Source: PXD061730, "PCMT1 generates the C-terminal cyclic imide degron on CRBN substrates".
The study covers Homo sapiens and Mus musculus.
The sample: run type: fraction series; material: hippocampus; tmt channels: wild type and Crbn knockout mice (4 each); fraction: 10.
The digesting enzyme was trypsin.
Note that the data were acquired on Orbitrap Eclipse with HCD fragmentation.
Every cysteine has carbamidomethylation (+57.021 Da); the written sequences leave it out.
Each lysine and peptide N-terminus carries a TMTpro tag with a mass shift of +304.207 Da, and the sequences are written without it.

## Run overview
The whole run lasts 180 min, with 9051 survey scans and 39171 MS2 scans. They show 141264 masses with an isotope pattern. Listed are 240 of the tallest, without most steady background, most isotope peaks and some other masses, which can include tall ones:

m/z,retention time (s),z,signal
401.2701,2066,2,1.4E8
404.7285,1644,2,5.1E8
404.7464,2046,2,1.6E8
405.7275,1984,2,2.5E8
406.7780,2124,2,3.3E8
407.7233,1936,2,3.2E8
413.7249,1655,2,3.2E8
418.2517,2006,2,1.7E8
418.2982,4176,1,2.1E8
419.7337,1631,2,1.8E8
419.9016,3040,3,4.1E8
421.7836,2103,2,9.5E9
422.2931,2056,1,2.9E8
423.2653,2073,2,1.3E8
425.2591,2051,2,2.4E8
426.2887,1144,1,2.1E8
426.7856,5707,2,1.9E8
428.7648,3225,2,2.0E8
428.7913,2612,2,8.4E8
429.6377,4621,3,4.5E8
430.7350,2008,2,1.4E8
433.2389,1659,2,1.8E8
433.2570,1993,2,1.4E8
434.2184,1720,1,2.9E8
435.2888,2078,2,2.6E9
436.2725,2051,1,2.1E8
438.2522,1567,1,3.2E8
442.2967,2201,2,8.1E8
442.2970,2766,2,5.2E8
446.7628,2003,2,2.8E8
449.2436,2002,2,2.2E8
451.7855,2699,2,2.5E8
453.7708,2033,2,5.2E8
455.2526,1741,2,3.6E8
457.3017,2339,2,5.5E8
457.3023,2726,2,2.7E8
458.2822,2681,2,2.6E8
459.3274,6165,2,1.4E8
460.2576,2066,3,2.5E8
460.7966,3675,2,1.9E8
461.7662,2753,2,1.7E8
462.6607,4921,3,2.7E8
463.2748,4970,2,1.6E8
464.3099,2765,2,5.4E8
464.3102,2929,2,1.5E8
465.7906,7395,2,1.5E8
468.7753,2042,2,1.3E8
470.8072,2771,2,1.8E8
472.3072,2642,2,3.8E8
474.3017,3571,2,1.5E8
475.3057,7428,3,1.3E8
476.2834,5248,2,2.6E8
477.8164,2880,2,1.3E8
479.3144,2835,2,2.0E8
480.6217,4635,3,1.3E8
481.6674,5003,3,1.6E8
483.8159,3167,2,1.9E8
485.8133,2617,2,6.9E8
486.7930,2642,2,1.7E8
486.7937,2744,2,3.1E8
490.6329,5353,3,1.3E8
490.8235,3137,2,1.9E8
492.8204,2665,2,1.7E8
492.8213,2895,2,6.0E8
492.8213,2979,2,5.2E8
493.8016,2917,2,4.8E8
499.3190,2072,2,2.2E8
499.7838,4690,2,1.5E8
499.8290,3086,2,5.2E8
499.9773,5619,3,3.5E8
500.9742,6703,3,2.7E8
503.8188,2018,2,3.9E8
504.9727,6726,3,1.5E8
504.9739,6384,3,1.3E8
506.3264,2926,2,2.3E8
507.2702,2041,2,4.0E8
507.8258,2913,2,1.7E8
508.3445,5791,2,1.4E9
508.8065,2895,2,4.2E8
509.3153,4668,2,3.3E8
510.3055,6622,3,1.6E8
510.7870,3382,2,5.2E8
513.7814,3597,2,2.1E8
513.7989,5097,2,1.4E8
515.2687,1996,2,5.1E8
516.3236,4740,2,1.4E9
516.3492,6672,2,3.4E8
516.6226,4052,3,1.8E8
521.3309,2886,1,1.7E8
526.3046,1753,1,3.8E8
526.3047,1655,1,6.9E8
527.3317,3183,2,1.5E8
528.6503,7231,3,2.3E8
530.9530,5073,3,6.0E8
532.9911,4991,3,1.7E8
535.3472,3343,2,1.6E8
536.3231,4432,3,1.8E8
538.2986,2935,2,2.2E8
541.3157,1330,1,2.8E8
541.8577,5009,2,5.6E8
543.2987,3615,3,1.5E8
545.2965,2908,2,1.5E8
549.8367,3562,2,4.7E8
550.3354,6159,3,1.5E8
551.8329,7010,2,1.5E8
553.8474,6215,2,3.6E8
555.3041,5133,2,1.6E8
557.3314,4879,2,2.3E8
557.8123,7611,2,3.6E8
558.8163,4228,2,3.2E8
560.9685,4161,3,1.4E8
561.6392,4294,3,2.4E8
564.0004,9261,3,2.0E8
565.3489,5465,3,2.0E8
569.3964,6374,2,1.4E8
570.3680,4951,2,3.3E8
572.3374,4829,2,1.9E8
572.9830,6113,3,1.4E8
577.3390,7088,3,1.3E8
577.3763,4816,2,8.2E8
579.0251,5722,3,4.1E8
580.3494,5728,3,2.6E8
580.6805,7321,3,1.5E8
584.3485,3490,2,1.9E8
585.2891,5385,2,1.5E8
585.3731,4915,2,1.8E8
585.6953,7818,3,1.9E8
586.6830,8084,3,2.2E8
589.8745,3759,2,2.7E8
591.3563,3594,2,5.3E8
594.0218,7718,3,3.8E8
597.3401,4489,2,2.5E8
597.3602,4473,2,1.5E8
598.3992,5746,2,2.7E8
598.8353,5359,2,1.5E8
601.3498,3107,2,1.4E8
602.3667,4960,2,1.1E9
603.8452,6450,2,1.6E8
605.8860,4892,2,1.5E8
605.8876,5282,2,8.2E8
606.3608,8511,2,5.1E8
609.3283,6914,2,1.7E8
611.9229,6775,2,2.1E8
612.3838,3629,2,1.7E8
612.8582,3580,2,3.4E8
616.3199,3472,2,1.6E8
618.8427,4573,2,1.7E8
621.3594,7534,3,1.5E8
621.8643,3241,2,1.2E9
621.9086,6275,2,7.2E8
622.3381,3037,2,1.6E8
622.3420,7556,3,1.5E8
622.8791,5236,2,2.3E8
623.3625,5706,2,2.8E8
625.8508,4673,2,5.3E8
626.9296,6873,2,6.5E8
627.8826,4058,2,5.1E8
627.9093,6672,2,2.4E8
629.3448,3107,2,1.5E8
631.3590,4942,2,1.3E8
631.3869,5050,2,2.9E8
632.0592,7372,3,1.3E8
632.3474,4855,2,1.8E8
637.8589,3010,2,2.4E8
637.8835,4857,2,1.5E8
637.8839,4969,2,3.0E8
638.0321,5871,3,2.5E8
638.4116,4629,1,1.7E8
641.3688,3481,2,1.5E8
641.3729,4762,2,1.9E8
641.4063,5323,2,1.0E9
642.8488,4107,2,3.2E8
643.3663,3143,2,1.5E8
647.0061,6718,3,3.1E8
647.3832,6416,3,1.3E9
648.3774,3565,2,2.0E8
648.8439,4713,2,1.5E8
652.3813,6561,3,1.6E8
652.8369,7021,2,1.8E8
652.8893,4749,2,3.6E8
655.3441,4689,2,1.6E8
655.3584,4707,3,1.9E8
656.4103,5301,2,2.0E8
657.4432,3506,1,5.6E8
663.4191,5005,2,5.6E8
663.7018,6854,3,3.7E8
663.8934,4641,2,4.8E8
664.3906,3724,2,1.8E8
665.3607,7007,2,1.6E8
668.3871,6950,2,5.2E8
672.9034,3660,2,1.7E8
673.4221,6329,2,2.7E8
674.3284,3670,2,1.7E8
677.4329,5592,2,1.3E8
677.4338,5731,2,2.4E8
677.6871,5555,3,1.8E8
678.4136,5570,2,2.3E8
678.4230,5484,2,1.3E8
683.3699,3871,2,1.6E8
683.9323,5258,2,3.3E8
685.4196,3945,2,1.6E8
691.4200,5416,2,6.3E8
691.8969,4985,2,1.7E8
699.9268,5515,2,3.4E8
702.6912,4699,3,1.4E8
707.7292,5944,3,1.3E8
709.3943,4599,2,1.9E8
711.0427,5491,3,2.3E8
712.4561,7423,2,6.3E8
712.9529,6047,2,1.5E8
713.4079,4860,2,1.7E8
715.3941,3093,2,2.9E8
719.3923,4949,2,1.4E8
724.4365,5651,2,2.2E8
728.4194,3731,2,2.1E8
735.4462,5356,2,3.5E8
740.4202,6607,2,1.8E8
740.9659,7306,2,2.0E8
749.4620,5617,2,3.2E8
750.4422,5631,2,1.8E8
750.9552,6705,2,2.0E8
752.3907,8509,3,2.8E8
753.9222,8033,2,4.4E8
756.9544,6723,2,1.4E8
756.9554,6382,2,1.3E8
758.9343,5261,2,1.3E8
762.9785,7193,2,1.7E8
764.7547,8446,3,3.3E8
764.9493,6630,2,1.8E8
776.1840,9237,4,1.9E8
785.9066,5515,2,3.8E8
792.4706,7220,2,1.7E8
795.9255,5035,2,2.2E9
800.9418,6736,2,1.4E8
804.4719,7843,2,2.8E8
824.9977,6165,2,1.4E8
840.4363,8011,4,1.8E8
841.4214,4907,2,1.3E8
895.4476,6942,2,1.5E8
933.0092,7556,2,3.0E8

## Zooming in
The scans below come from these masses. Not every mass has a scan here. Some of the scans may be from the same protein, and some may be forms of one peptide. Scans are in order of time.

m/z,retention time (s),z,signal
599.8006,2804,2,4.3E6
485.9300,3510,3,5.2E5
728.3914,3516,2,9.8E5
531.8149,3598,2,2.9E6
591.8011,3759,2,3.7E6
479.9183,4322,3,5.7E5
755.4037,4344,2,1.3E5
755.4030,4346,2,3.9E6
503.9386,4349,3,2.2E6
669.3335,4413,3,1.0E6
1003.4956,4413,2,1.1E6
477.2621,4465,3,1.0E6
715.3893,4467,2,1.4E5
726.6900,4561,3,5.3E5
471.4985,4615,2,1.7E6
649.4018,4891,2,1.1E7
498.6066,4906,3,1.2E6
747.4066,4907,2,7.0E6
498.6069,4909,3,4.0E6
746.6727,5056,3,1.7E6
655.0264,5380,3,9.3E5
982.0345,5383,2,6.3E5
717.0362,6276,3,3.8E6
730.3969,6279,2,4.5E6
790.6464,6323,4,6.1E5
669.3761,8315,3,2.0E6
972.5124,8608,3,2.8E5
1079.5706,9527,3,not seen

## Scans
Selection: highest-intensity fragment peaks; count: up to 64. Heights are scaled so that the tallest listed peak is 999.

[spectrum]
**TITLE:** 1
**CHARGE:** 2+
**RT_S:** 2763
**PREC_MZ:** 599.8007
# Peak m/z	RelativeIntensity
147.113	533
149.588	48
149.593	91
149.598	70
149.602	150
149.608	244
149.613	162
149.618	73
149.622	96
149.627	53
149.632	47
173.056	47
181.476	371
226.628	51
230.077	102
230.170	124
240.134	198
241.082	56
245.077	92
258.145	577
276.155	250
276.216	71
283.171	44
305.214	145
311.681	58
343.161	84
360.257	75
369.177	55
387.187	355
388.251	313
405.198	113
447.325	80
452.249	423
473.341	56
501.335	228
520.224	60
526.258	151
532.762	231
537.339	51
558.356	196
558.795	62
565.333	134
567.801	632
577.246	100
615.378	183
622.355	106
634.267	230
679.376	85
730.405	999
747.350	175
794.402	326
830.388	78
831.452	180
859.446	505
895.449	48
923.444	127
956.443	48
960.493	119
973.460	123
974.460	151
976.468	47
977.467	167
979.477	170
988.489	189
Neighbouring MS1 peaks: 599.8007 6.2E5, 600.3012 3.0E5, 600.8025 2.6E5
Candidate peptides: {"M[Oxidation]GIGDEAVS": "fairly confident, 90%", "M[Oxidation]IGGDEAVS": "doubtful, 10%"}
Protein: Melanoma-associated antigen D1 (Maged1, Q9QYH6)
Annotation for the leading candidate: {"730.405": "b_5-CH4SO", "567.801": "parent-CH4SO^2", "258.145": "y_3-H2O", "859.446": "b_6-CH4SO", "452.249": "b_1", "387.187": "y_4-H2O", "794.402": "b_5", "276.155": "y_3", "558.356": "b_3-CH4SO", "615.378": "b_4-CH4SO", "747.350": "y_8", "305.214": "whole tag", "923.444": "b_6", "405.198": "y_4", "622.355": "b_3", "577.246": "y_6", "679.376": "b_4", "343.161": "internal GIGD", "520.224": "y_5", "895.449": "a_6", "976.468": "b_7-H2O"}

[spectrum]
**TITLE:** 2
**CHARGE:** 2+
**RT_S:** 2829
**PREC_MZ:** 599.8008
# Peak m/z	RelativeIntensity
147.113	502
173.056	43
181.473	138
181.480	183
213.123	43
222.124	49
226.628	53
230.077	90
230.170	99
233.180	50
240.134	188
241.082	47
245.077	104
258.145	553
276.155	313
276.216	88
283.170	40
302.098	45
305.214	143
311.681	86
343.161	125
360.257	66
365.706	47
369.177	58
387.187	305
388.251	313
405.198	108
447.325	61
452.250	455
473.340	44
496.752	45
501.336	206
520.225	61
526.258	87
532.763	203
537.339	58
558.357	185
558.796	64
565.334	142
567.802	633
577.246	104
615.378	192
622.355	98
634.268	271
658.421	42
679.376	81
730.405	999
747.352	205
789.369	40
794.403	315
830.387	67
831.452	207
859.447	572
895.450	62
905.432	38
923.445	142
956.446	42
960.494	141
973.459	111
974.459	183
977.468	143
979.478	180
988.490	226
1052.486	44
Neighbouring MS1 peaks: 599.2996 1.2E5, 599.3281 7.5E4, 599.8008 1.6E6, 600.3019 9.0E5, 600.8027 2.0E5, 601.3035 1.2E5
Same precursor as scan 1. Recurring here: that scan's b_4, b_5, b_6, y_3, y_4, y_5, y_6 and y_8.
Candidate peptides: {"M[Oxidation]GIGDEAVS": "fairly confident, 90%", "M[Oxidation]IGGDEAVS": "doubtful, 10%"}
Protein: Melanoma-associated antigen D1 (Maged1, Q9QYH6)
Annotation for the leading candidate: {"730.405": "b_5-CH4SO", "567.802": "parent-CH4SO^2", "859.447": "b_6-CH4SO", "258.145": "y_3-H2O", "452.250": "b_1", "794.403": "b_5", "276.155": "y_3", "387.187": "y_4-H2O", "747.352": "y_8", "615.378": "b_4-CH4SO", "558.357": "b_3-CH4SO", "305.214": "whole tag", "923.445": "b_6", "343.161": "internal GIGD", "405.198": "y_4", "577.246": "y_6", "622.355": "b_3", "679.376": "b_4", "895.450": "a_6", "520.225": "y_5", "302.098": "internal GDE", "905.432": "b_6-H2O"}

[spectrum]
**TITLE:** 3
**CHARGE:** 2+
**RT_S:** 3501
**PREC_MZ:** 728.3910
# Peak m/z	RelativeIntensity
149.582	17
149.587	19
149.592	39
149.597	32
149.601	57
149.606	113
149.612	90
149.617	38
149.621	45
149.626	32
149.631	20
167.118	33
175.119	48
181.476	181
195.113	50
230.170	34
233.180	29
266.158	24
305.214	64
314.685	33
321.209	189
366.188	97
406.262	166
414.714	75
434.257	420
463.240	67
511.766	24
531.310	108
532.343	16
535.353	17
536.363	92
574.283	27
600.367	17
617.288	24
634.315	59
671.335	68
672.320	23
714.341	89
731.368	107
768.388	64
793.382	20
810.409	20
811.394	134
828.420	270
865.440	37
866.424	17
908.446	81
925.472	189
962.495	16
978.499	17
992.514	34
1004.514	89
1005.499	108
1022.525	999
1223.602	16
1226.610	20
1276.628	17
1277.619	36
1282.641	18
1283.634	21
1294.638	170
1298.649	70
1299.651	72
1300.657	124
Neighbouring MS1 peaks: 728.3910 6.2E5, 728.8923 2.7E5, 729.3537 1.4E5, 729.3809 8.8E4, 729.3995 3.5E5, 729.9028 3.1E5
Candidate peptides: {"EPPPPPSSSTR": "confident, 99%"}
Protein: Inositol polyphosphate 5-phosphatase OCRL (Ocrl, Q6NVF0)
Annotation: {"1022.525": "y_10", "434.257": "b_1", "828.420": "y_8", "925.472": "y_9", "406.262": "a_1", "811.394": "y_8-NH3", "1005.499": "y_10-NH3", "531.310": "b_2", "731.368": "y_7", "366.188": "y_7^2", "1004.514": "y_10-H2O", "714.341": "y_7-NH3", "908.446": "y_9-NH3", "414.714": "y_8^2", "463.240": "y_9^2", "305.214": "whole tag", "634.315": "y_6", "195.113": "internal PP", "175.119": "y_1", "167.118": "internal PP-CO", "617.288": "y_6-NH3", "511.766": "y_10^2", "810.409": "y_8-H2O", "600.367": "a_3"}

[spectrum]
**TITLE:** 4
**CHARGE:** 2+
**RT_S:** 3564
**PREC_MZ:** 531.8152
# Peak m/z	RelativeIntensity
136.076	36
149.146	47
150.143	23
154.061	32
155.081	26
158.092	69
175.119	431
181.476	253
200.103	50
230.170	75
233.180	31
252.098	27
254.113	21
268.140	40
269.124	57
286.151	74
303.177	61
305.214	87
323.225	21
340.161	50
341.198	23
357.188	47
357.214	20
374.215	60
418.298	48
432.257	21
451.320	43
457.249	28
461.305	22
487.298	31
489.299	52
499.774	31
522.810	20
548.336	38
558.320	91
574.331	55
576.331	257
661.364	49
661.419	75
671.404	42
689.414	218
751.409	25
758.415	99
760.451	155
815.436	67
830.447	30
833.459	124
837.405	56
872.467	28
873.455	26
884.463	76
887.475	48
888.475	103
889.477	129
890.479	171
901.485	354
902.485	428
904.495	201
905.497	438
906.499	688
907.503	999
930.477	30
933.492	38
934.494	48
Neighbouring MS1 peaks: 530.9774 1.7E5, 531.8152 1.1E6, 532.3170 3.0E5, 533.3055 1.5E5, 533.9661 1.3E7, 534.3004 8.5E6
Candidate peptides: {"PSSLAQR": "confident, 99%"}
Protein: 182 kDa tankyrase-1-binding protein (Tnks1bp1, P58871) (or a close relative)
Annotation: {"175.119": "y_1", "576.331": "b_3", "689.414": "b_4", "760.451": "b_5", "558.320": "b_3-H2O", "305.214": "whole tag", "661.419": "a_4", "286.151": "y_2-NH3", "158.092": "y_1-NH3", "303.177": "y_2", "374.215": "y_3", "574.331": "y_5", "489.299": "b_2", "661.364": "y_6", "357.188": "y_3-NH3", "671.404": "b_4-H2O", "548.336": "a_3", "487.298": "y_4", "461.305": "a_2", "522.810": "parent-H2O^2"}

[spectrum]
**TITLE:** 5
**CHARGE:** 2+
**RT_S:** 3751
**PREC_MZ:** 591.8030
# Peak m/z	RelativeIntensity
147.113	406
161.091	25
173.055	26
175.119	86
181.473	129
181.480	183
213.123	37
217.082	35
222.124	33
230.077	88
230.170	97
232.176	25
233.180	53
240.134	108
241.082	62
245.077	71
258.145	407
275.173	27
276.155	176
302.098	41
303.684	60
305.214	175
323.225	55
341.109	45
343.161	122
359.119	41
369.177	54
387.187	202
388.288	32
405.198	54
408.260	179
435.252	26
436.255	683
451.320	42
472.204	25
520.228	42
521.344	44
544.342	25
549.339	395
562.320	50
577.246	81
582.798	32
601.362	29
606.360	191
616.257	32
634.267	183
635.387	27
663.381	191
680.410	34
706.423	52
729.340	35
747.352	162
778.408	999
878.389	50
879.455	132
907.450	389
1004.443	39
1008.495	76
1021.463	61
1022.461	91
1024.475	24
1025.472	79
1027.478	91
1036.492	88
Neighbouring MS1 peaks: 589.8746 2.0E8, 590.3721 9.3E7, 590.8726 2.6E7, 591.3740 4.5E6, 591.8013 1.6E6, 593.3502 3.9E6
Candidate peptides: {"MIGGDEAVS": "tentative, 45%", "MGIGDEAVS": "doubtful, 30%", "anything else": "doubtful, 25%"}
Annotation for the leading candidate: {"778.408": "b_5", "436.255": "b_1", "258.145": "y_3-H2O", "549.339": "b_2", "907.450": "b_6", "387.187": "y_4-H2O", "606.360": "b_3", "663.381": "b_4", "634.267": "y_7", "408.260": "a_1", "276.155": "y_3", "305.214": "whole tag", "747.352": "y_8", "879.455": "a_6", "343.161": "internal IGGD", "230.077": "internal GGD", "577.246": "y_6", "245.077": "internal DE", "405.198": "y_4", "521.344": "a_2", "520.228": "y_5", "359.119": "internal GGDE", "302.098": "internal GDE", "729.340": "y_8-H2O", "217.082": "internal DE-CO", "582.798": "parent-H2O^2", "616.257": "y_7-H2O", "635.387": "a_4", "173.055": "internal GD"}

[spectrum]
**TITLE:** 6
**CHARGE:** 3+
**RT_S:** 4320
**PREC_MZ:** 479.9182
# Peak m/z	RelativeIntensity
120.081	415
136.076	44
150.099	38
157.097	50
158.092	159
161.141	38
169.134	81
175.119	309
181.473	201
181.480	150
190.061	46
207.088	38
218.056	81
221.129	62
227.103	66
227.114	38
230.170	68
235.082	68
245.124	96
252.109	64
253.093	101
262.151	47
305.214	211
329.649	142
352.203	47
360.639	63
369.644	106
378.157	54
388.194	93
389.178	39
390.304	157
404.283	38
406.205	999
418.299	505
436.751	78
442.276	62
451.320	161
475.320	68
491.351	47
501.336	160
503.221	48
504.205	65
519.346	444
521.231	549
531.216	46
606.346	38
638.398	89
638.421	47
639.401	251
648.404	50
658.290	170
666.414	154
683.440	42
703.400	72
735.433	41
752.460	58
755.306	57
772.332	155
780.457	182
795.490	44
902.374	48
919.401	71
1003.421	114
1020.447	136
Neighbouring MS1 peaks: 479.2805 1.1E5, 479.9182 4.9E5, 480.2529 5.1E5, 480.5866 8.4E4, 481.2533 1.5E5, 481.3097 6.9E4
Candidate peptides: {"LTFNHDGSSR": "confident, 99%"}
Protein: 182 kDa tankyrase-1-binding protein (Tnks1bp1, P58871)
Annotation: {"406.205": "y_4", "521.231": "y_5", "418.299": "b_1", "519.346": "b_2", "120.081": "immonium F", "175.119": "y_1", "305.214": "whole tag", "780.457": "b_4", "658.290": "y_6", "501.336": "b_2-H2O", "158.092": "y_1-NH3", "390.304": "a_1", "772.332": "y_7", "666.414": "b_3", "329.649": "y_6^2", "1020.447": "y_9", "1003.421": "y_9-NH3", "253.093": "internal HD", "245.124": "y_2-NH3", "388.194": "y_4-H2O", "919.401": "y_8", "504.205": "y_5-NH3", "252.109": "internal NH", "752.460": "a_4", "755.306": "y_7-NH3", "378.157": "y_7-NH3^2", "648.404": "b_3-H2O", "902.374": "y_8-NH3", "503.221": "y_5-H2O", "262.151": "y_2", "491.351": "a_2", "638.421": "a_3", "389.178": "y_4-NH3"}

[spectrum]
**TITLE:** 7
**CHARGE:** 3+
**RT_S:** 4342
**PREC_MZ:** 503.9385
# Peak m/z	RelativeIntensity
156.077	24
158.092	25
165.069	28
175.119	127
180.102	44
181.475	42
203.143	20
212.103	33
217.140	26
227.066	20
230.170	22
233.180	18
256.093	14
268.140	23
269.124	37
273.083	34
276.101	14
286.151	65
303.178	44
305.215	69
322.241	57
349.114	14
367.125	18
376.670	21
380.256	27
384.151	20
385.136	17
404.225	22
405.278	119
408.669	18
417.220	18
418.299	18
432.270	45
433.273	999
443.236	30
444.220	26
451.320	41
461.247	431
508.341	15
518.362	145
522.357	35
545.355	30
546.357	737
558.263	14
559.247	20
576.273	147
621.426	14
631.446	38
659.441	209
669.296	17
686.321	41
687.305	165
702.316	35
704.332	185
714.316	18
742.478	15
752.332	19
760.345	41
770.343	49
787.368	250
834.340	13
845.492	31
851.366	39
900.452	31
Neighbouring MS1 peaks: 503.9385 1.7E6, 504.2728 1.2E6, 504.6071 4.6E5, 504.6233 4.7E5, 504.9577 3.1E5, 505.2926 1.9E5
Candidate peptides: {"QLLM[Oxidation]QDGTQR": "confident, 99%"}
Protein: Mitochondrial glutamate carrier 2 (Slc25a18, Q9DB41)
Annotation: {"433.273": "b_1", "546.357": "b_2", "461.247": "y_4", "787.368": "y_7-CH4SO", "659.441": "b_3", "704.332": "y_6", "687.305": "y_6-NH3", "576.273": "y_5", "518.362": "a_2", "175.119": "y_1", "405.278": "a_1", "305.215": "whole tag", "286.151": "y_2-NH3", "303.178": "y_2", "686.321": "y_6-H2O", "851.366": "y_7", "631.446": "a_3", "900.452": "y_8-CH4SO", "443.236": "y_4-H2O", "444.220": "y_4-NH3", "158.092": "y_1-NH3", "404.225": "y_3", "559.247": "y_5-NH3", "742.478": "b_4-CH4SO", "558.263": "y_5-H2O", "276.101": "internal M[Oxidation]Q", "834.340": "y_7-NH3"}

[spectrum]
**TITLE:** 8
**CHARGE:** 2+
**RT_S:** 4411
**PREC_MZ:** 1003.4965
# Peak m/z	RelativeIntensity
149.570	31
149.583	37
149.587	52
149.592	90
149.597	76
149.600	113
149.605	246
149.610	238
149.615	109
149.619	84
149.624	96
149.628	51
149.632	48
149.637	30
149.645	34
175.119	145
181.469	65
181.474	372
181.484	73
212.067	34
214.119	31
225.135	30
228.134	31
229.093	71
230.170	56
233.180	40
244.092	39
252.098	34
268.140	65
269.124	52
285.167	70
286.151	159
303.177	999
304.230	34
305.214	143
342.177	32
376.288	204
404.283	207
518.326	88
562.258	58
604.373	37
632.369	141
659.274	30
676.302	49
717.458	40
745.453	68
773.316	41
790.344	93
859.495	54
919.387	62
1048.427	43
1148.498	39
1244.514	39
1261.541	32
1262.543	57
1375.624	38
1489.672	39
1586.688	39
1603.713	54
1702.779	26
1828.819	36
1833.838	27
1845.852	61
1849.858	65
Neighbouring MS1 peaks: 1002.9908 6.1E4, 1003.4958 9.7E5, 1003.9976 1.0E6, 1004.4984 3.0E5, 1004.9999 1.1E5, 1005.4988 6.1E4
Candidate peptides: {"VNNLNVEENNSGDQR": "confident, 99%"}
Protein: Melanoma-associated antigen D1 (Maged1, Q9QYH6)
Annotation: {"303.177": "y_2", "404.283": "b_1", "376.288": "a_1", "286.151": "y_2-NH3", "175.119": "y_1", "305.214": "whole tag", "632.369": "b_3", "790.344": "y_7", "518.326": "b_2", "229.093": "internal NN", "285.167": "y_2-H2O", "745.453": "b_4", "919.387": "y_8", "562.258": "y_5", "859.495": "b_5", "676.302": "y_6", "1048.427": "y_9", "773.316": "y_7-NH3", "717.458": "a_4", "244.092": "internal EN", "1244.514": "y_11-NH3", "604.373": "a_3", "1261.541": "y_11", "342.177": "internal NNL", "214.119": "internal NV", "228.134": "internal NL", "659.274": "y_6-NH3"}

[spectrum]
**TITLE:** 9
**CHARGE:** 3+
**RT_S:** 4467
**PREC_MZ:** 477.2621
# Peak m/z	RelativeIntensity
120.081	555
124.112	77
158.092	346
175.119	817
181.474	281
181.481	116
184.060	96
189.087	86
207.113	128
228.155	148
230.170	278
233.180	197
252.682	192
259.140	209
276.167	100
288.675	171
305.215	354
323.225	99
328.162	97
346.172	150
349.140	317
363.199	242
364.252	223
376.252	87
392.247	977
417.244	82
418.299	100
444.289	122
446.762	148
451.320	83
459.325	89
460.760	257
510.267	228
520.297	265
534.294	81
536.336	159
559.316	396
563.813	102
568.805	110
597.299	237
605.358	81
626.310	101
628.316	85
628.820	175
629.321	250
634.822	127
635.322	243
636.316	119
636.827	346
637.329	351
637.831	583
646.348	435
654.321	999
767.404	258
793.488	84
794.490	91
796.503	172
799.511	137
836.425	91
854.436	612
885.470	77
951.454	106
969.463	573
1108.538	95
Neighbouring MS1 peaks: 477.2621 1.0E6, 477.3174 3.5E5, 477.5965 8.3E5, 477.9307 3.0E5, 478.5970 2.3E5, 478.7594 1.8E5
Candidate peptides: {"RDSLGSFSTR": "confident, 99%"}
Protein: 182 kDa tankyrase-1-binding protein (Tnks1bp1, P58871)
Annotation: {"654.321": "y_6", "175.119": "y_1", "854.436": "y_8", "969.463": "y_9", "120.081": "immonium F", "646.348": "b_3-NH3", "559.316": "b_2-NH3", "305.215": "whole tag", "158.092": "y_1-NH3", "767.404": "y_7", "460.760": "b_6^2", "363.199": "y_3", "597.299": "y_5", "510.267": "y_4", "259.140": "y_2-NH3", "288.675": "b_2^2", "346.172": "y_3-NH3", "636.316": "y_6-H2O", "568.805": "b_8-H2O^2", "951.454": "y_9-H2O", "276.167": "y_2", "836.425": "y_8-H2O", "189.087": "internal ST", "417.244": "b_5^2", "534.294": "b_7^2"}

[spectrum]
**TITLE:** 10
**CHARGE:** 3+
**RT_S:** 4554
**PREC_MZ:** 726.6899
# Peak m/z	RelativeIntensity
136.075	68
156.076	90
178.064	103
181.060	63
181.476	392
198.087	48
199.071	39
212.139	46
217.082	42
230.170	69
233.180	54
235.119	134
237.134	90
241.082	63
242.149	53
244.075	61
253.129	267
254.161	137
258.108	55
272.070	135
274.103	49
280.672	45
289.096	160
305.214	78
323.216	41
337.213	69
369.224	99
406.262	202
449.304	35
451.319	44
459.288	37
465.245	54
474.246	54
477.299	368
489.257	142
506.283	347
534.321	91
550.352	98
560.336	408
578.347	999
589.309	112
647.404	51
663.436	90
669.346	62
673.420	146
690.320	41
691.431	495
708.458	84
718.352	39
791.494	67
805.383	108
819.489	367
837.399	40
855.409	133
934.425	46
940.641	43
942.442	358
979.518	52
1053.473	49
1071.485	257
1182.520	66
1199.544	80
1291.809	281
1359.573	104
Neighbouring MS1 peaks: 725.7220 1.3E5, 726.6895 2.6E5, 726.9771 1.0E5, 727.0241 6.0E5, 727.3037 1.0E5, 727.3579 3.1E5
Candidate peptides: {"TATLQCQESEGYPRPH": "confident, 99%"}
Protein: Junctional adhesion molecule C (Jam3, Q9D8B7)
Annotation: {"578.347": "b_3", "691.431": "b_4", "560.336": "b_3-H2O", "477.299": "b_2", "819.489": "b_5", "942.442": "y_8", "506.283": "y_4", "253.129": "y_2", "1071.485": "y_9", "406.262": "b_1", "289.096": "internal QC", "673.420": "b_4-H2O", "489.257": "y_4-NH3", "254.161": "internal PR", "235.119": "y_2-H2O", "855.409": "y_7", "1359.573": "y_11", "550.352": "a_3", "663.436": "a_4", "156.076": "y_1", "1199.544": "y_10", "305.214": "whole tag", "136.075": "immonium Y", "791.494": "a_5", "1182.520": "y_10-NH3", "669.346": "y_5", "258.108": "internal QE", "474.246": "internal GYPR", "242.149": "internal LQ", "979.518": "b_6", "1053.473": "y_9-H2O", "274.103": "internal SEG", "217.082": "internal ES", "837.399": "y_7-H2O", "199.071": "internal ES-H2O", "459.288": "b_2-H2O", "449.304": "a_2"}

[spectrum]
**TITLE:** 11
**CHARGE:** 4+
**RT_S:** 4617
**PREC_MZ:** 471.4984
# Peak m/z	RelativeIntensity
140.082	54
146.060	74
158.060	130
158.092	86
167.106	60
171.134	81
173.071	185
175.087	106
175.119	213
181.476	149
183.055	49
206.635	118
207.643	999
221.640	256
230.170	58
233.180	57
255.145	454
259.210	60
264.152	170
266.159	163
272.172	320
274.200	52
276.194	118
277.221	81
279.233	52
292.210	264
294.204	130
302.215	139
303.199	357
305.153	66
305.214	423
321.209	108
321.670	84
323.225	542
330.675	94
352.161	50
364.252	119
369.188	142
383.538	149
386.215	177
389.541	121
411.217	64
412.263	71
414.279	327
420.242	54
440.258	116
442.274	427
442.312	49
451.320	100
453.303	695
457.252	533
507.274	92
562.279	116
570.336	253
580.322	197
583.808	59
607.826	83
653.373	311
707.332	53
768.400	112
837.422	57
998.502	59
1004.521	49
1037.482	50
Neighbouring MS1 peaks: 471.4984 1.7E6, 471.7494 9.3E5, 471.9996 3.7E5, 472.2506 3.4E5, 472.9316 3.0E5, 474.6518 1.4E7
Candidate peptides: unknown

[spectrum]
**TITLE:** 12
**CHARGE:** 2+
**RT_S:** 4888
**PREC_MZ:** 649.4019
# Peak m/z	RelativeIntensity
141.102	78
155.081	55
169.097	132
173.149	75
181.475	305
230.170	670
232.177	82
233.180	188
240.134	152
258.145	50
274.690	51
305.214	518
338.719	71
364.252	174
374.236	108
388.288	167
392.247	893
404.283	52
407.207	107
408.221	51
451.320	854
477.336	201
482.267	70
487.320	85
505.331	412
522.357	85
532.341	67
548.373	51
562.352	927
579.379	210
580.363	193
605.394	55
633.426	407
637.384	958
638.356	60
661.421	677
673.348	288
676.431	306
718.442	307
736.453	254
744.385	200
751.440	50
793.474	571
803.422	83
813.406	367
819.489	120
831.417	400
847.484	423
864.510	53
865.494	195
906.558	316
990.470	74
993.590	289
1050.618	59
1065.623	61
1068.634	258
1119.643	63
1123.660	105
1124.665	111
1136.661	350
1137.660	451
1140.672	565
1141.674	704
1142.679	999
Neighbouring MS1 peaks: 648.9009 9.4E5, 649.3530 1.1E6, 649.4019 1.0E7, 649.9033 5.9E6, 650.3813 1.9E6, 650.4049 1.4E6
Candidate peptides: {"SLGVGEK": "confident, 99%"}
Protein: 182 kDa tankyrase-1-binding protein (Tnks1bp1, P58871)
Annotation: {"637.384": "y_3", "562.352": "b_3", "392.247": "b_1", "451.320": "y_1", "661.421": "b_4", "793.474": "y_5", "305.214": "whole tag", "847.484": "b_6", "505.331": "b_2", "633.426": "a_4", "906.558": "y_6", "718.442": "b_5", "736.453": "y_4", "477.336": "a_2", "580.363": "y_2", "364.252": "a_1", "819.489": "a_6", "487.320": "b_2-H2O"}

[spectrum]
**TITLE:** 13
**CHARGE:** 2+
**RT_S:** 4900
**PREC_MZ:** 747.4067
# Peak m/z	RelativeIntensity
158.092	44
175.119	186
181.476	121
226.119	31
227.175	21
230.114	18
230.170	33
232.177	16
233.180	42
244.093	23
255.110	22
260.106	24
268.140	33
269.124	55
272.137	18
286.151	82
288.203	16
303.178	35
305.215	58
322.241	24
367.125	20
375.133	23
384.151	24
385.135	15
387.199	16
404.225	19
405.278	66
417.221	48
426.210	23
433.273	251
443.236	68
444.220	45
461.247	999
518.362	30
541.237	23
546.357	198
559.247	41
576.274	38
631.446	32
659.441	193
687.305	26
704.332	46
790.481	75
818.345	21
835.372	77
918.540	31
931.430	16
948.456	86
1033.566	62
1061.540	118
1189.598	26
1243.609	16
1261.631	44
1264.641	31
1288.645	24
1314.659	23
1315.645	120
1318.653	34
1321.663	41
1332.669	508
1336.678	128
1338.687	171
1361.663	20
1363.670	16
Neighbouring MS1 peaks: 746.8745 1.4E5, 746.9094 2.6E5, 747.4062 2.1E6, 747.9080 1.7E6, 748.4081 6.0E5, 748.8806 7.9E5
Compared with scan 7, this peptide measures about 15.99 Da lighter. Shared peaks include that scan's b_2, b_3, y_1, y_2, y_3, y_4, y_5 and y_6. Moved by the same mass: scan 7's y_7 to 835.372.
Candidate peptides: {"QLLMQDGTQR": "confident, 99%"}
Protein: Mitochondrial glutamate carrier 2 (Slc25a18, Q9DB41)
Annotation: {"461.247": "y_4", "433.273": "b_1", "546.357": "b_2", "659.441": "b_3", "175.119": "y_1", "1061.540": "y_9", "948.456": "y_8", "286.151": "y_2-NH3", "835.372": "y_7", "790.481": "b_4", "443.236": "y_4-H2O", "405.278": "a_1", "1033.566": "b_6", "305.215": "whole tag", "704.332": "y_6", "444.220": "y_4-NH3", "158.092": "y_1-NH3", "559.247": "y_5-NH3", "576.274": "y_5", "303.178": "y_2", "631.446": "a_3", "918.540": "b_5", "518.362": "a_2", "687.305": "y_6-NH3", "260.106": "internal MQ", "244.093": "internal QD", "375.133": "internal MQD", "818.345": "y_7-NH3", "227.175": "internal LL", "404.225": "y_3", "230.114": "internal TQ", "387.199": "y_3-NH3", "931.430": "y_8-NH3"}

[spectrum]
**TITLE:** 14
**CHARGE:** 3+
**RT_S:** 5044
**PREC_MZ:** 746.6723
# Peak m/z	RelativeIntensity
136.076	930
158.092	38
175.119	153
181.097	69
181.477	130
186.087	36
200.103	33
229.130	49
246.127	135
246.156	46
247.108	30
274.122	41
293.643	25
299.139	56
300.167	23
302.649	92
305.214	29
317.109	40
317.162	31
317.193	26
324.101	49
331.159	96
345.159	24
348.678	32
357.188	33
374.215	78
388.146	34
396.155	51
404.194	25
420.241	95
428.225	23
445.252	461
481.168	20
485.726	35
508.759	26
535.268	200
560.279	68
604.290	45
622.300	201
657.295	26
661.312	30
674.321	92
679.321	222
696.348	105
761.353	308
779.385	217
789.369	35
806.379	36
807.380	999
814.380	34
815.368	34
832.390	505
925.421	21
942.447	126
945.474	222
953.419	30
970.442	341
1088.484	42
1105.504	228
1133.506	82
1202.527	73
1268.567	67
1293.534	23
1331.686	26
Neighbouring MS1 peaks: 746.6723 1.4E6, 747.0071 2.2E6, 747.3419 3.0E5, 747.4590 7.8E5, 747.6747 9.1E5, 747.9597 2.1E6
Candidate peptides: {"DDSGQYYCIASNDAGAAR": "confident, 99%"}
Protein: Junctional adhesion molecule C (Jam3, Q9D8B7)
Annotation: {"807.380": "b_5", "136.076": "immonium Y", "832.390": "y_9", "445.252": "y_5", "970.442": "b_6", "761.353": "y_8", "1105.504": "y_11", "679.321": "b_4", "945.474": "y_10", "779.385": "a_5", "622.300": "b_3", "535.268": "b_2", "175.119": "y_1", "246.127": "internal CI-CO", "942.447": "a_6", "420.241": "b_1", "674.321": "y_7", "1133.506": "b_7", "374.215": "y_4", "560.279": "y_6", "1268.567": "y_12", "324.101": "internal YC", "229.130": "y_2-NH3", "246.156": "y_2", "604.290": "b_3-H2O", "1088.484": "y_11-NH3", "274.122": "internal CI", "317.109": "internal SND", "158.092": "y_1-NH3", "186.087": "internal GQ", "789.369": "b_5-H2O", "815.368": "y_9-NH3", "388.146": "internal DSGQ", "814.380": "y_9-H2O", "357.188": "y_4-NH3", "200.103": "internal AGA", "661.312": "b_4-H2O", "953.419": "b_6-NH3", "305.214": "whole tag", "317.193": "y_3", "657.295": "y_7-NH3", "345.159": "internal CIA", "428.225": "y_5-NH3", "300.167": "y_3-NH3", "1293.534": "b_8"}

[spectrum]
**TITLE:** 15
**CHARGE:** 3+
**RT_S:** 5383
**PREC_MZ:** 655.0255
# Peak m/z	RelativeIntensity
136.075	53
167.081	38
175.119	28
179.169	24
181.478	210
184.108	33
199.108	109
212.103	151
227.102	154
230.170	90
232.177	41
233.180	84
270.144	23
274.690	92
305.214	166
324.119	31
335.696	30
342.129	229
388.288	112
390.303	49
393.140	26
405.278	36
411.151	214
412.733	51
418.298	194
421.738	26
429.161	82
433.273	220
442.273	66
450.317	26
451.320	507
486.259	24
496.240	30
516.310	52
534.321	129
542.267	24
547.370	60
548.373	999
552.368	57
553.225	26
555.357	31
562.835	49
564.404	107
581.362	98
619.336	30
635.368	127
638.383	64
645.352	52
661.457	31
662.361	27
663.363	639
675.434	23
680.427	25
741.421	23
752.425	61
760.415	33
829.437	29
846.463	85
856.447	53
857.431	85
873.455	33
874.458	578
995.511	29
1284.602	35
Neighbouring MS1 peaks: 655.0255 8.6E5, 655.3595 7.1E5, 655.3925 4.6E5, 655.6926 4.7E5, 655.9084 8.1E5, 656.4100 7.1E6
Candidate peptides: {"QTEPNPEDSLPK": "confident, 99%"}
Protein: Protein VAC14 homolog (Vac14, Q80WQ2)
Annotation: {"548.373": "y_2", "663.363": "b_3", "874.458": "b_5", "451.320": "y_1", "342.129": "internal PED", "433.273": "b_1", "305.214": "whole tag", "227.102": "internal EP", "212.103": "internal PN", "534.321": "b_2", "635.368": "a_3", "199.108": "internal EP-CO", "274.690": "y_2^2", "846.463": "a_5", "857.431": "b_5-NH3", "429.161": "internal PEDS", "856.447": "b_5-H2O", "645.352": "b_3-H2O", "516.310": "b_2-H2O", "405.278": "a_1", "1284.602": "b_9-H2O", "760.415": "b_4", "184.108": "internal PN-CO", "324.119": "internal PED-H2O", "661.457": "y_3", "553.225": "internal PNPED"}

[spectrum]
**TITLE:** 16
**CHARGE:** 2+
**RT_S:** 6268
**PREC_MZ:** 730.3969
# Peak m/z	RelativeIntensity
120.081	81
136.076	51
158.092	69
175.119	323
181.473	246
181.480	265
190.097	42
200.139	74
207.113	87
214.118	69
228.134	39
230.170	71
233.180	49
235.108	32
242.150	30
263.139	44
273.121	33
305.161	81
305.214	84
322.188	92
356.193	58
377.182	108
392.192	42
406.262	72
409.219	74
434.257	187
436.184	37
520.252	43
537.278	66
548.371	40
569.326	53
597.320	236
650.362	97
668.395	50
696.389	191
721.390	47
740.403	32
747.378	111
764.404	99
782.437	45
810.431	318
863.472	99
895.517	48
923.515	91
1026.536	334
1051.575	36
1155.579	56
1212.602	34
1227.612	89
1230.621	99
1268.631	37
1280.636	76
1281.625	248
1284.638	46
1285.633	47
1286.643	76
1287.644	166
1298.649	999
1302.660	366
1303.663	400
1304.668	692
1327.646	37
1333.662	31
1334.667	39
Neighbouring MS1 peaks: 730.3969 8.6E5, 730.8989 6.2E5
Candidate peptides: {"EYVNIQSFR": "confident, 99%"}
Protein: Inositol polyphosphate 5-phosphatase OCRL (Ocrl, Q6NVF0)
Annotation: {"1026.536": "y_8", "175.119": "y_1", "810.431": "b_4", "597.320": "b_2", "696.389": "b_3", "434.257": "b_1", "747.378": "y_6-NH3", "377.182": "internal YVN", "863.472": "y_7", "764.404": "y_6", "650.362": "y_5", "322.188": "y_2", "923.515": "b_5", "305.214": "whole tag", "305.161": "y_2-NH3", "120.081": "immonium F", "409.219": "y_3", "406.262": "a_1", "158.092": "y_1-NH3", "537.278": "y_4", "356.193": "internal NIQ", "569.326": "a_2", "136.076": "immonium Y", "668.395": "a_3", "895.517": "a_5", "721.390": "parent-H2O^2", "782.437": "a_4", "520.252": "y_4-NH3", "392.192": "y_3-NH3", "1051.575": "b_6"}

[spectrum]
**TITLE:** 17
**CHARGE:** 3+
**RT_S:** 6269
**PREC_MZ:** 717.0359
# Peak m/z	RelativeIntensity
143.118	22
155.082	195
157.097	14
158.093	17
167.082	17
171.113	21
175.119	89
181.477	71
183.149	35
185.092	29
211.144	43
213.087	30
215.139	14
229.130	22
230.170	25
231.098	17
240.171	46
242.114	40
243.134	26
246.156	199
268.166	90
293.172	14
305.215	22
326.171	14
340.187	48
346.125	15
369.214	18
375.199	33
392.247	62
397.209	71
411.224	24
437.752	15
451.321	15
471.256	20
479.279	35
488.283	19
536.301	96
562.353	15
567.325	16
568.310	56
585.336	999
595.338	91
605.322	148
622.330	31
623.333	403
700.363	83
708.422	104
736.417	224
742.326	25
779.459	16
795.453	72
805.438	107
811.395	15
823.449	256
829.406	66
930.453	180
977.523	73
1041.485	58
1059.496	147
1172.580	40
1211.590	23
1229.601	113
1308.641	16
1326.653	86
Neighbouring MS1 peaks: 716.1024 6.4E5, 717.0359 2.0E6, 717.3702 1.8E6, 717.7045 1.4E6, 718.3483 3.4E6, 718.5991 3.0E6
Candidate peptides: {"SSGSLSPGLETEDPLEAR": "confident, 99%"}
Protein: 182 kDa tankyrase-1-binding protein (Tnks1bp1, P58871)
Annotation: {"585.336": "y_5", "623.333": "b_4", "823.449": "b_6", "736.417": "b_5", "246.156": "y_2", "155.082": "internal PG", "930.453": "y_8", "605.322": "b_4-H2O", "1059.496": "y_9", "1229.601": "y_11", "805.438": "b_6-H2O", "708.422": "a_5", "536.301": "b_3", "595.338": "a_4", "268.166": "internal PGL", "175.119": "y_1", "1326.653": "y_12", "700.363": "y_6", "977.523": "b_8", "795.453": "a_6", "397.209": "internal PGLE", "829.406": "y_7", "392.247": "b_1", "1041.485": "y_9-H2O", "568.310": "y_5-NH3", "340.187": "internal PLE", "211.144": "internal PL", "242.114": "internal SPG", "1172.580": "y_10", "183.149": "internal PL-CO", "479.279": "b_2", "375.199": "y_3", "213.087": "internal DP", "185.092": "internal SP", "243.134": "internal LE", "411.224": "internal PLEA", "1211.590": "y_11-H2O", "143.118": "internal GL-CO", "305.215": "whole tag", "229.130": "y_2-NH3", "171.113": "internal GL", "471.256": "y_4-NH3", "488.283": "y_4", "158.093": "y_1-NH3", "231.098": "internal ET", "167.082": "internal SP-H2O", "567.325": "y_5-H2O", "1308.641": "y_12-H2O", "346.125": "internal TED", "811.395": "y_7-H2O", "326.171": "internal DPL", "215.139": "internal LE-CO", "293.172": "y_5^2", "157.097": "internal SP-CO"}

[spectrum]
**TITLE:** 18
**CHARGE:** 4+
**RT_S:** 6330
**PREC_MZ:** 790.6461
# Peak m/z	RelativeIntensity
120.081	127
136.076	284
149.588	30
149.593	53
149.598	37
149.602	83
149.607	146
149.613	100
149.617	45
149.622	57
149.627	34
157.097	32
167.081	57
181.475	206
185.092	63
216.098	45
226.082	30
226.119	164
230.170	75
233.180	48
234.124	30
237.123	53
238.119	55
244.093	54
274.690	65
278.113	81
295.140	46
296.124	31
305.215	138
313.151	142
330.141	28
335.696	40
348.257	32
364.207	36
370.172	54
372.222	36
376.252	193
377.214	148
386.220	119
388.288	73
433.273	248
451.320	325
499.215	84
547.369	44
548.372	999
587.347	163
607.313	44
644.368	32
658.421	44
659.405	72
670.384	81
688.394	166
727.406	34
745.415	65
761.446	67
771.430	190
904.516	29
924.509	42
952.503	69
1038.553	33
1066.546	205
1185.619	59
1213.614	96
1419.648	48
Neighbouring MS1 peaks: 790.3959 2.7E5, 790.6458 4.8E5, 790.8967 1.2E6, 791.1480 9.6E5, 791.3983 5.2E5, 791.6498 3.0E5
Candidate peptides: {"AGPGTTYNFPQSPSANEMTNNQPK": "fairly confident, 90%"}
Protein: Melanoma-associated antigen D1 (Maged1, Q9QYH6)
Annotation: {"548.372": "y_2", "451.320": "y_1", "136.076": "immonium Y", "433.273": "b_2", "1066.546": "b_8", "376.252": "b_1", "771.430": "b_6-H2O", "688.394": "b_5", "226.119": "internal PQ", "587.347": "b_4", "313.151": "internal PQS", "305.215": "whole tag", "120.081": "immonium F", "1213.614": "b_9", "499.215": "internal PSANE", "278.113": "internal YN", "670.384": "b_5-H2O", "659.405": "y_3-NH3", "952.503": "b_7", "274.690": "y_2^2", "185.092": "internal SP", "1185.619": "a_9", "167.081": "internal SP-H2O", "244.093": "internal NE", "370.172": "internal PSAN", "295.140": "internal PQS-H2O", "216.098": "internal QS", "658.421": "y_3-H2O", "924.509": "a_7", "1038.553": "a_8", "348.257": "a_1", "157.097": "internal SP-CO", "226.082": "internal NE-H2O", "904.516": "y_5", "330.141": "internal TNN"}

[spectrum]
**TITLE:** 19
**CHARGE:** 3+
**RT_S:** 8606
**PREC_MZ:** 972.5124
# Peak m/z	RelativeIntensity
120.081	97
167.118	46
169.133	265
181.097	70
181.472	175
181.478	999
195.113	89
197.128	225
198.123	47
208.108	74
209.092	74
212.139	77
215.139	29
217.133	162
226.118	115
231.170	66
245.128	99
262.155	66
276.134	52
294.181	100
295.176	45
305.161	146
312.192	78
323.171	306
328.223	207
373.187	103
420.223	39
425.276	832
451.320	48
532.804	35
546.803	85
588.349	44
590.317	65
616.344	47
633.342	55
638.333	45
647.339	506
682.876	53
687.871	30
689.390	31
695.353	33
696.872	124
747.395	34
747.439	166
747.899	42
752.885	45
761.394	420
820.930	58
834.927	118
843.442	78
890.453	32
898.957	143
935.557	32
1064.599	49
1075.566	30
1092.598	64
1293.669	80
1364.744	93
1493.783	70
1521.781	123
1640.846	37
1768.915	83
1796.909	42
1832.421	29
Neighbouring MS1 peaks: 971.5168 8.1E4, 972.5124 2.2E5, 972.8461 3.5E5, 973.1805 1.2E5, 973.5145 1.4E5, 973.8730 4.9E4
Candidate peptides: {"RSSAGSLESNVEFQPFQPPQPPVL": "fairly confident, 90%"}
Protein: IQ motif and SEC7 domain-containing protein 1 (Iqsec1, Q8R0S2)
Annotation: {"425.276": "y_4", "647.339": "b_10^2", "761.394": "b_12^2", "323.171": "internal QPP", "169.133": "internal PV-CO", "197.128": "internal PV", "328.223": "y_3", "747.439": "y_7", "217.133": "internal PF-CO", "898.957": "b_14^2", "696.872": "b_11^2", "1521.781": "b_12", "834.927": "b_13^2", "226.118": "internal QP", "373.187": "internal FQP", "294.181": "internal PPV", "245.128": "internal PF", "120.081": "immonium F", "195.113": "internal PP", "546.803": "b_8^2", "1768.915": "a_14", "1293.669": "b_10", "1493.783": "a_12", "231.170": "y_2", "590.317": "b_9^2", "1092.598": "b_8", "276.134": "internal FQ", "1064.599": "a_8", "616.344": "internal PPQPPV", "198.123": "internal QP-CO", "167.118": "internal PP-CO", "752.885": "b_12-NH3^2", "638.333": "b_10-H2O^2", "1796.909": "b_14", "420.223": "internal PPQP", "695.353": "internal PFQPPQ", "689.390": "b_4-NH3", "687.871": "b_11-H2O^2", "1075.566": "b_8-NH3"}

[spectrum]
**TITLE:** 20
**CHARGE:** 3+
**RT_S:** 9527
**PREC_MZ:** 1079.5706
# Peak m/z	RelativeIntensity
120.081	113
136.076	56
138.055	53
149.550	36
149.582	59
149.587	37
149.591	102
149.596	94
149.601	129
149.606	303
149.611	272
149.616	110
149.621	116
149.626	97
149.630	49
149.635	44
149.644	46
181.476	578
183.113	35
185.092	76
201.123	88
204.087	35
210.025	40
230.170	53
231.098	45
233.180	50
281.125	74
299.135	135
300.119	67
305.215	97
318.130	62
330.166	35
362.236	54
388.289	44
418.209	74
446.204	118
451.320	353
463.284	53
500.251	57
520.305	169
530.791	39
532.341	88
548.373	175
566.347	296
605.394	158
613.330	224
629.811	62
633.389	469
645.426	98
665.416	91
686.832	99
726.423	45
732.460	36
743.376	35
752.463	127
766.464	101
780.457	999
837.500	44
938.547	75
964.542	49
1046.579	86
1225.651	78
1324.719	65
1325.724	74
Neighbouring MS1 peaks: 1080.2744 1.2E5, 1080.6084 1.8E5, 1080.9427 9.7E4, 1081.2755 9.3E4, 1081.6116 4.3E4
Candidate peptides: unidentified
A peptide near this m/z would explain some peaks: GTGLFPSNFVTTDLSTEVETATVDK (3+, m/z 1079.90): y_1 451.320, b_2 463.284, b_3 520.305, y_2 566.347, b_4 633.389, y_3 665.416, y_4 766.464, b_5 780.457, y_5 837.500, y_6 938.547, b_7 964.542, b_9 1225.651, b_10 1324.719

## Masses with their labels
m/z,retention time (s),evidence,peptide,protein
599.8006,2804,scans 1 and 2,M[Oxidation]GIGDEAVS,Maged1
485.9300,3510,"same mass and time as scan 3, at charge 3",EPPPPPSSSTR,Ocrl
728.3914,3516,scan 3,EPPPPPSSSTR,Ocrl
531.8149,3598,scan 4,PSSLAQR,Tnks1bp1 (or a close relative)
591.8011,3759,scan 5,MIGGDEAVS (only a guess),-
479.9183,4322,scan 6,LTFNHDGSSR,Tnks1bp1
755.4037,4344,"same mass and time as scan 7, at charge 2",QLLM[Oxidation]QDGTQR,Slc25a18
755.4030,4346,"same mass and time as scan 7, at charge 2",QLLM[Oxidation]QDGTQR,Slc25a18
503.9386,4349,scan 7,QLLM[Oxidation]QDGTQR,Slc25a18
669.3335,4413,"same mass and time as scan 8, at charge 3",VNNLNVEENNSGDQR,Maged1
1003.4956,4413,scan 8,VNNLNVEENNSGDQR,Maged1
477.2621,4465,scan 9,RDSLGSFSTR,Tnks1bp1
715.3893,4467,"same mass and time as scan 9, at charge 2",RDSLGSFSTR,Tnks1bp1
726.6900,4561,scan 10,TATLQCQESEGYPRPH,Jam3
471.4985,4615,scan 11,unknown,-
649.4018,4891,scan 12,SLGVGEK,Tnks1bp1
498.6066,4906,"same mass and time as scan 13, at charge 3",QLLMQDGTQR,Slc25a18
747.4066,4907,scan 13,QLLMQDGTQR,Slc25a18
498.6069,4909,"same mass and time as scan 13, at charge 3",QLLMQDGTQR,Slc25a18
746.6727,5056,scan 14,DDSGQYYCIASNDAGAAR,Jam3
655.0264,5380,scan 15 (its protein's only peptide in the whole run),QTEPNPEDSLPK,Vac14 (rests on one peptide)
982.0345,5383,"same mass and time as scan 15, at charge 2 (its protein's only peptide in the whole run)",QTEPNPEDSLPK,Vac14 (rests on one peptide)
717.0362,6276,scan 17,SSGSLSPGLETEDPLEAR,Tnks1bp1
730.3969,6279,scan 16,EYVNIQSFR,Ocrl
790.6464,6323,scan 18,AGPGTTYNFPQSPSANEMTNNQPK,Maged1
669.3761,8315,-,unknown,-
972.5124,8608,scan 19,RSSAGSLESNVEFQPFQPPQPPVL,Iqsec1
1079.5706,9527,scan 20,unknown,-

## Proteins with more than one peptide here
- Scans 1, 2, 8 and 18: 3 peptides of Melanoma-associated antigen D1 (Maged1, Q9QYH6). These scans cover residues 155-178, 247-261 and 691-699 of its 775 residues.
- Scans 3 and 16: 2 peptides of Inositol polyphosphate 5-phosphatase OCRL (Ocrl, Q6NVF0). These scans cover residues 175-185 and 232-240 of its 900 residues.
- Scans 4, 6, 9, 12 and 17: 5 peptides of 182 kDa tankyrase-1-binding protein (Tnks1bp1, P58871). These scans cover residues 187-196, 420-426, 864-873, 1212-1218 and 1370-1387 of its 1720 residues. 1 of the peptides could also come from a close relative.
- Scans 10 and 14: 2 peptides of Junctional adhesion molecule C (Jam3, Q9D8B7). These scans cover residues 155-170 and 212-229 of its 310 residues.